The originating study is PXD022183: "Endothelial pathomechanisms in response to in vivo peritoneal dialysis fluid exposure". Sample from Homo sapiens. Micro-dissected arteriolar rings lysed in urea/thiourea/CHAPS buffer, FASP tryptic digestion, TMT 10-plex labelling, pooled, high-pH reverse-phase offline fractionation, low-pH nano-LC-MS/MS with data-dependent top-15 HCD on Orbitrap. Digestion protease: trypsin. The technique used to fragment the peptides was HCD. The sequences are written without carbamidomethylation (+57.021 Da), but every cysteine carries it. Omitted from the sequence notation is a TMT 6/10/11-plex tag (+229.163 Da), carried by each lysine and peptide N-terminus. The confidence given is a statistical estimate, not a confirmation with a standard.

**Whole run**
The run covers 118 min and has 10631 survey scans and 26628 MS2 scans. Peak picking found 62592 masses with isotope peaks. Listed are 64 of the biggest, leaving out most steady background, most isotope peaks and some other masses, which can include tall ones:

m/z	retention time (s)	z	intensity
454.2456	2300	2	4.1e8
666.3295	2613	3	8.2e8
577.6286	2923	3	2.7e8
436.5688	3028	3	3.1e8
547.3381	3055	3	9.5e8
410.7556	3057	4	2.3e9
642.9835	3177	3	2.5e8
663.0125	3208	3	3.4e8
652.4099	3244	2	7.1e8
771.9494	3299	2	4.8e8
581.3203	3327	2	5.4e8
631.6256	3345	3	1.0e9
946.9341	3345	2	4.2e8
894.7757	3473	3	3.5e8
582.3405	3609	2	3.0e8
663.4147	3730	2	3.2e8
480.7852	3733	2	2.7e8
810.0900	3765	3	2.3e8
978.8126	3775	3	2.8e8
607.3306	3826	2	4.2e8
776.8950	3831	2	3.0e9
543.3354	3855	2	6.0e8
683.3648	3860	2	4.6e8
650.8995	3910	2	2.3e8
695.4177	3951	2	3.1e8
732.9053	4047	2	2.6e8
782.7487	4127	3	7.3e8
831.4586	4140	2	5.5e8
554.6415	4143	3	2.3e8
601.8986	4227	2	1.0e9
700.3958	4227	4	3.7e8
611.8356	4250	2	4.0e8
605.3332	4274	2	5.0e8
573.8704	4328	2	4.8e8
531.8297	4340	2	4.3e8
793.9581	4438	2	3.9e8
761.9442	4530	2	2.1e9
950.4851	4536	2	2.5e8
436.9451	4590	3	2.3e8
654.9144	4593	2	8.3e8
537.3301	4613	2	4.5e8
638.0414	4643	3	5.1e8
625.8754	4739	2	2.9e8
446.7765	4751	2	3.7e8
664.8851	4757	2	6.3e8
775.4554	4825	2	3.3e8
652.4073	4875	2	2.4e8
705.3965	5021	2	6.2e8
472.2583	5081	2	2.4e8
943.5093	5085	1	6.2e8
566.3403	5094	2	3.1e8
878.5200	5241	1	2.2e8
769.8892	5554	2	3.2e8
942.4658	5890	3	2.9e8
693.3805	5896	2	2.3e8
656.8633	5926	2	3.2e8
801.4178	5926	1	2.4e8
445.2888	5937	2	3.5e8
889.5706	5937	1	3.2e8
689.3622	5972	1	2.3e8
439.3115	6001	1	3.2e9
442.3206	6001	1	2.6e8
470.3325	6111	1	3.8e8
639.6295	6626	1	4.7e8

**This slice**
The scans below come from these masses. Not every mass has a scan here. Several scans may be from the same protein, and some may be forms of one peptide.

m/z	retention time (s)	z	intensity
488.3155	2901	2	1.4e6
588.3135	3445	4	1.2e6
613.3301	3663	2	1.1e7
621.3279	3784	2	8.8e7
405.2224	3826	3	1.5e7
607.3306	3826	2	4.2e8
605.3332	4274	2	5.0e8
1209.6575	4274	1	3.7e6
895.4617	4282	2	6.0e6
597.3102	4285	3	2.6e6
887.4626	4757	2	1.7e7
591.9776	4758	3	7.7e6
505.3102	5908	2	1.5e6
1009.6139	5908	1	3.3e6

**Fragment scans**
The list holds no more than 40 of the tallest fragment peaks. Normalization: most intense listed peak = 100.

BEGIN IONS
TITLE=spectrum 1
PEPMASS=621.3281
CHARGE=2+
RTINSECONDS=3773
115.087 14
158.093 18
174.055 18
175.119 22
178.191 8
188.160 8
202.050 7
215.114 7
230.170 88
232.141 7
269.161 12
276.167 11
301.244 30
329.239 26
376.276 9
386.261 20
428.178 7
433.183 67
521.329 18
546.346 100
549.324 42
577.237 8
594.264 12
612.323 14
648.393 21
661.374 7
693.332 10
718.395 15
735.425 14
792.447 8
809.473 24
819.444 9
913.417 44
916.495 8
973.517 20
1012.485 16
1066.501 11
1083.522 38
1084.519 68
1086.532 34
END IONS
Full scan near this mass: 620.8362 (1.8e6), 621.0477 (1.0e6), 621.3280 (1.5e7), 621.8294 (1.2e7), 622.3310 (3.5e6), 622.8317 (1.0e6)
Hits:
  VGYVSGW[Dioxidation]GR [good]
Source protein: Haptoglobin (HP, P00738)
Peak identities:
m/z 158.093: y(1)-NH3
m/z 175.119: y(1)
m/z 215.114: y(2)-NH3
m/z 230.170: intact tag
m/z 232.141: y(2)
m/z 301.244: a(1)
m/z 329.239: b(1)
m/z 386.261: b(2)
m/z 433.183: y(3)-NH3
m/z 521.329: a(3)
m/z 549.324: b(3)
m/z 577.237: y(5)-NH3
m/z 594.264: y(5)
m/z 612.323: prec-H2O++
m/z 648.393: b(4)
m/z 693.332: y(6)
m/z 735.425: b(5)
m/z 792.447: b(6)
m/z 913.417: y(8)

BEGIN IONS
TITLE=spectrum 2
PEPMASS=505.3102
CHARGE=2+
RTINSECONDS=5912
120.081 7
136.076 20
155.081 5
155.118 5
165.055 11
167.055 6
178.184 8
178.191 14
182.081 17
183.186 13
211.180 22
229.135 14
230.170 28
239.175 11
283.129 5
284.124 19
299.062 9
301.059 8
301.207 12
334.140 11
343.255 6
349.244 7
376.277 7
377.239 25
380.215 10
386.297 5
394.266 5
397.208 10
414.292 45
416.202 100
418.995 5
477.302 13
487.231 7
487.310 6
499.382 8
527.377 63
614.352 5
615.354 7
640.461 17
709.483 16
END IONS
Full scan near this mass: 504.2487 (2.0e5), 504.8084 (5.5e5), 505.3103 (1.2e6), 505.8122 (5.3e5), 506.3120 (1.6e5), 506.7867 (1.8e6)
Hits:
  ALLLSTY [firm]
Source protein: AP-2 complex subunit alpha-1 (AP2A1, O95782) (or a close relative)
Peak identities:
m/z 136.076: imm(Y)
m/z 182.081: y(1)
m/z 230.170: intact tag
m/z 283.129: y(2)
m/z 301.207: b(1)
m/z 386.297: a(2)
m/z 414.292: b(2)
m/z 499.382: a(3)
m/z 527.377: b(3)
m/z 640.461: b(4)
m/z 709.483: b(5)-H2O

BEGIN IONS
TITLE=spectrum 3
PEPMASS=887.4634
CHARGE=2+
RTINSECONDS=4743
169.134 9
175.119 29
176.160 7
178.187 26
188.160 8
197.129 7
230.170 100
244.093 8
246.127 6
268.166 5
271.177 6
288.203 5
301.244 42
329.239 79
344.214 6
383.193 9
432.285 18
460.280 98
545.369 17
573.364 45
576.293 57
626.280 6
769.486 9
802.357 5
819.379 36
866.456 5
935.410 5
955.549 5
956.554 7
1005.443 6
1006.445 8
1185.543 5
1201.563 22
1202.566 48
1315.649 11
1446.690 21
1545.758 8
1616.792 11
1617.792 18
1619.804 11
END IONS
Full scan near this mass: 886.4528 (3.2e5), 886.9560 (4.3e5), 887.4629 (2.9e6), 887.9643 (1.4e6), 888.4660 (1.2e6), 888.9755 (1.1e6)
Hits:
  VMLPVADQDQCIR [firm]
Source protein: Haptoglobin (HP, P00738)
Peak identities:
m/z 169.134: int(PV-CO)
m/z 175.119: y(1)
m/z 197.129: int(PV)
m/z 230.170: intact tag
m/z 244.093: int(DQ)
m/z 268.166: int(PVA)
m/z 271.177: y(2)-NH3
m/z 288.203: y(2)
m/z 301.244: a(1)
m/z 329.239: b(1)
m/z 383.193: int(PVAD)
m/z 432.285: a(2)
m/z 460.280: b(2)
m/z 545.369: a(3)
m/z 573.364: b(3)
m/z 576.293: y(4)
m/z 626.280: int(PVADQD)
m/z 769.486: b(5)
m/z 802.357: y(6)-NH3
m/z 819.379: y(6)
m/z 955.549: b(7)
m/z 1005.443: y(8)
m/z 1201.563: y(10)

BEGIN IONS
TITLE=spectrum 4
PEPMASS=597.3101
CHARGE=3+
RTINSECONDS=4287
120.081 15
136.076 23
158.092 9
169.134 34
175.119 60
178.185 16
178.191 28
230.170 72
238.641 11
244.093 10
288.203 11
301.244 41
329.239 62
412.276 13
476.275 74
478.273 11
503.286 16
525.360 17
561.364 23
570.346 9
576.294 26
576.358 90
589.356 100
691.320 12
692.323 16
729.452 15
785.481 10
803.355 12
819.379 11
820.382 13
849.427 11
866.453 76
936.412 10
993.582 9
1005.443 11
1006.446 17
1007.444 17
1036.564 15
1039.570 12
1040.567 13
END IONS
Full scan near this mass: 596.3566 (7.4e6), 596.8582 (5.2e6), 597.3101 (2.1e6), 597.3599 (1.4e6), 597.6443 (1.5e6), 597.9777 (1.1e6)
Relative to scan 3, the neutral mass is about 16.00 Da heavier. Shared peaks include scan 3's b(1), y(1), y(2), y(4), y(6) and y(8). Shifted by that mass: that scan's b(2) to 476.275, b(3) to 589.356, b(5) to 785.481.
Hits:
  VM[Oxidation]LPVADQDQCIR [firm]
Source protein: Haptoglobin (HP, P00738)
Peak identities:
m/z 158.092: y(1)-NH3
m/z 175.119: y(1)
m/z 230.170: intact tag
m/z 244.093: int(DQ)
m/z 288.203: y(2)
m/z 301.244: a(1)
m/z 329.239: b(1)
m/z 412.276: b(2)-CH4SO
m/z 476.275: b(2)
m/z 525.360: b(3)-CH4SO
m/z 561.364: a(3)
m/z 576.294: y(4)
m/z 589.356: b(3)
m/z 691.320: y(5)
m/z 785.481: b(5)
m/z 819.379: y(6)
m/z 1005.443: y(8)

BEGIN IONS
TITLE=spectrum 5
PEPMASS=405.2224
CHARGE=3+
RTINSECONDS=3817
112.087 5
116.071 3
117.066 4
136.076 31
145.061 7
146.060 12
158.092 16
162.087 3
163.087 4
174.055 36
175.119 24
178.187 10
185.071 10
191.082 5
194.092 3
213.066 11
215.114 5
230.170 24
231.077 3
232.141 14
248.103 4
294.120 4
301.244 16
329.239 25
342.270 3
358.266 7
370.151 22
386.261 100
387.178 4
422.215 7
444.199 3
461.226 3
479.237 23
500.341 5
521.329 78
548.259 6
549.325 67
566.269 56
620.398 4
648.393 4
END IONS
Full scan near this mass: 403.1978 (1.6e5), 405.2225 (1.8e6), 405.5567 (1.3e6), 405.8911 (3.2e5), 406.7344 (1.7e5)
Against scan 1, this peptide measures about 28.00 Da lighter. Recurring here: scan 1's b(1), b(2), b(3), b(4), y(1) and y(2). Shifted by that mass: scan 1's y(5) to 566.269.
Hits:
  VGYVSGW[Trp->Kynurenin]GR [good]
Source protein: Haptoglobin (HP, P00738)
Peak identities:
m/z 112.087: imm(R-NH3)
m/z 117.066: int(SG-CO)
m/z 136.076: imm(Y)
m/z 145.061: int(SG)
m/z 158.092: y(1)-NH3
m/z 175.119: y(1)
m/z 215.114: y(2)-NH3
m/z 230.170: intact tag
m/z 232.141: y(2)
m/z 248.103: int(GW[Trp->Kynurenin])
m/z 301.244: a(1)
m/z 329.239: b(1)
m/z 358.266: a(2)
m/z 386.261: b(2)
m/z 422.215: y(3)
m/z 461.226: y(4)-H2O
m/z 479.237: y(4)
m/z 521.329: a(3)
m/z 548.259: y(5)-H2O
m/z 549.325: b(3)
m/z 566.269: y(5)
m/z 620.398: a(4)
m/z 648.393: b(4)

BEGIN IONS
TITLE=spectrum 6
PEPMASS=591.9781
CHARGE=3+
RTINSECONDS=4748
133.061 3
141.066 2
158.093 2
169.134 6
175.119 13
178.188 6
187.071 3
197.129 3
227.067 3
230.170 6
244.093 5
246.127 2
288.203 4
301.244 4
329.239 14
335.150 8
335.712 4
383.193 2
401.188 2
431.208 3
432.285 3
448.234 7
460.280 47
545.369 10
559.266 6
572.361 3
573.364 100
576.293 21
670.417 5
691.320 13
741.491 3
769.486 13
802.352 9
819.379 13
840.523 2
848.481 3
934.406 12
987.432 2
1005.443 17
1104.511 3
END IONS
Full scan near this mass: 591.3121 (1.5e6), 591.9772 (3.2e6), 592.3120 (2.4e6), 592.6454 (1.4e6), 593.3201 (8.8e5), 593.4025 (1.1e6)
Same neutral mass as scan 3, at another charge and at about the same time. Recurring here: that scan's b(2), b(3), b(5), y(1), y(2), y(4), y(6) and y(8).
Hits:
  VMLPVADQDQCIR [firm]
Source protein: Haptoglobin (HP, P00738)
Peak identities:
m/z 158.093: y(1)-NH3
m/z 169.134: int(PV-CO)
m/z 175.119: y(1)
m/z 187.071: int(AD)
m/z 197.129: int(PV)
m/z 230.170: intact tag
m/z 244.093: int(DQ)
m/z 288.203: y(2)
m/z 301.244: a(1)
m/z 329.239: b(1)
m/z 383.193: int(PVAD)
m/z 401.188: y(6)-H2O++
m/z 431.208: y(3)-NH3
m/z 432.285: a(2)
m/z 448.234: y(3)
m/z 460.280: b(2)
m/z 545.369: a(3)
m/z 559.266: y(4)-NH3
m/z 573.364: b(3)
m/z 576.293: y(4)
m/z 670.417: b(4)
m/z 691.320: y(5)
m/z 741.491: a(5)
m/z 769.486: b(5)
m/z 802.352: y(6)-NH3
m/z 819.379: y(6)
m/z 840.523: b(6)
m/z 934.406: y(7)
m/z 987.432: y(8)-H2O
m/z 1005.443: y(8)
m/z 1104.511: y(9)

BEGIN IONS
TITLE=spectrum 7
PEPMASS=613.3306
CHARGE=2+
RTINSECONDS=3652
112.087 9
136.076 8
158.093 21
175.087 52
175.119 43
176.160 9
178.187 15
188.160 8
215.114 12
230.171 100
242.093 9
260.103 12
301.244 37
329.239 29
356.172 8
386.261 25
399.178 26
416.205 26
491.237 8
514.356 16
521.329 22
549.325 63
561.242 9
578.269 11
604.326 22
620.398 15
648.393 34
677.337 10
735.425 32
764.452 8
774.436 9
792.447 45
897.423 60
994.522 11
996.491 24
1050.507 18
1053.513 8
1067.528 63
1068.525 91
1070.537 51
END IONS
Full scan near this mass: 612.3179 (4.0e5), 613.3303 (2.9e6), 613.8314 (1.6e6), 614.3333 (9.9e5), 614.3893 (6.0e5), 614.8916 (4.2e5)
Relative to scan 5, the neutral mass is about 12.00 Da heavier. Recurring here: scan 5's b(1), b(2), b(3), b(4) and y(1). Moved by the same mass: that scan's y(4) to 491.237, y(5) to 578.269.
Hits:
  VGYVSGW[Oxidation]GR [good]
Source protein: Haptoglobin (HP, P00738)
Peak identities:
m/z 112.087: imm(R-NH3)
m/z 136.076: imm(Y)
m/z 158.093: y(1)-NH3
m/z 175.119: y(1)
m/z 215.114: y(2)-NH3
m/z 230.171: intact tag
m/z 260.103: int(GW[Oxidation])
m/z 301.244: a(1)
m/z 329.239: b(1)
m/z 386.261: b(2)
m/z 416.205: y(3)-H2O
m/z 491.237: y(4)
m/z 521.329: a(3)
m/z 549.325: b(3)
m/z 561.242: y(5)-NH3
m/z 578.269: y(5)
m/z 604.326: prec-H2O++
m/z 620.398: a(4)
m/z 648.393: b(4)
m/z 677.337: y(6)
m/z 735.425: b(5)
m/z 764.452: a(6)
m/z 774.436: b(6)-H2O
m/z 792.447: b(6)
m/z 897.423: y(8)
m/z 994.522: b(7)

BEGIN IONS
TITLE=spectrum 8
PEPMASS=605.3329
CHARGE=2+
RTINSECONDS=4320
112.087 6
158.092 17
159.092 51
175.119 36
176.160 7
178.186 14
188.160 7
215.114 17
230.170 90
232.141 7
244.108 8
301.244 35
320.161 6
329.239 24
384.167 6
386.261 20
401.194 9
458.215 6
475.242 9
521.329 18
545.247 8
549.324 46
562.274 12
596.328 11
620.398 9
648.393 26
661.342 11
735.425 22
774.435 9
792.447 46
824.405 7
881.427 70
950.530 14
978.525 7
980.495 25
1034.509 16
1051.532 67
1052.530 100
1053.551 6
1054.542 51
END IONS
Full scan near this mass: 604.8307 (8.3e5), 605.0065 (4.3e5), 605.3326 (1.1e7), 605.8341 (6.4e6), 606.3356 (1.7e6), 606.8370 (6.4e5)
Compared with scan 5, the neutral mass is about 3.99 Da lighter. Recurring here: that scan's b(1), b(2), b(3), b(4), y(1) and y(2). Shifted by that mass: that scan's y(4) to 475.242, y(5) to 562.274.
Hits:
  VGYVSGWGR [firm]
Source protein: Haptoglobin (HP, P00738)
Peak identities:
m/z 112.087: imm(R-NH3)
m/z 158.092: y(1)-NH3
m/z 159.092: imm(W)
m/z 175.119: y(1)
m/z 215.114: y(2)-NH3
m/z 230.170: intact tag
m/z 232.141: y(2)
m/z 244.108: int(GW)
m/z 301.244: a(1)
m/z 320.161: int(GYV)
m/z 329.239: b(1)
m/z 386.261: b(2)
m/z 401.194: y(3)-NH3
m/z 458.215: y(4)-NH3
m/z 475.242: y(4)
m/z 521.329: a(3)
m/z 545.247: y(5)-NH3
m/z 549.324: b(3)
m/z 562.274: y(5)
m/z 596.328: prec-H2O++
m/z 620.398: a(4)
m/z 648.393: b(4)
m/z 661.342: y(6)
m/z 735.425: b(5)
m/z 774.435: b(6)-H2O
m/z 792.447: b(6)
m/z 824.405: y(7)
m/z 881.427: y(8)
m/z 950.530: a(7)
m/z 978.525: b(7)

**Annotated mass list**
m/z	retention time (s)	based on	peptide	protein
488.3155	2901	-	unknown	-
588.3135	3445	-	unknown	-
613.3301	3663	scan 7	VGYVSGW[Oxidation]GR	HP
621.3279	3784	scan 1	VGYVSGW[Dioxidation]GR	HP
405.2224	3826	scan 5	VGYVSGW[Trp->Kynurenin]GR	HP
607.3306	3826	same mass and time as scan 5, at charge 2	VGYVSGW[Trp->Kynurenin]GR	HP
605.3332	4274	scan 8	VGYVSGWGR	HP
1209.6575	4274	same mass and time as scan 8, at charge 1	VGYVSGWGR	HP
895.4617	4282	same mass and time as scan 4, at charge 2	VM[Oxidation]LPVADQDQCIR	HP
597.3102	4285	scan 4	VM[Oxidation]LPVADQDQCIR	HP
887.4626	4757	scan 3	VMLPVADQDQCIR	HP
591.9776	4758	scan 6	VMLPVADQDQCIR	HP
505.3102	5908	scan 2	ALLLSTY	AP2A1 (or a close relative)
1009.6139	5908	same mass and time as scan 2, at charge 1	ALLLSTY	AP2A1 (or a close relative)

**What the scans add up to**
- Scans 1, 3, 4, 5, 6, 7 and 8: 2 peptides of Haptoglobin (HP, P00738). These scans cover residues 278-286 and 299-311 of its 406 residues.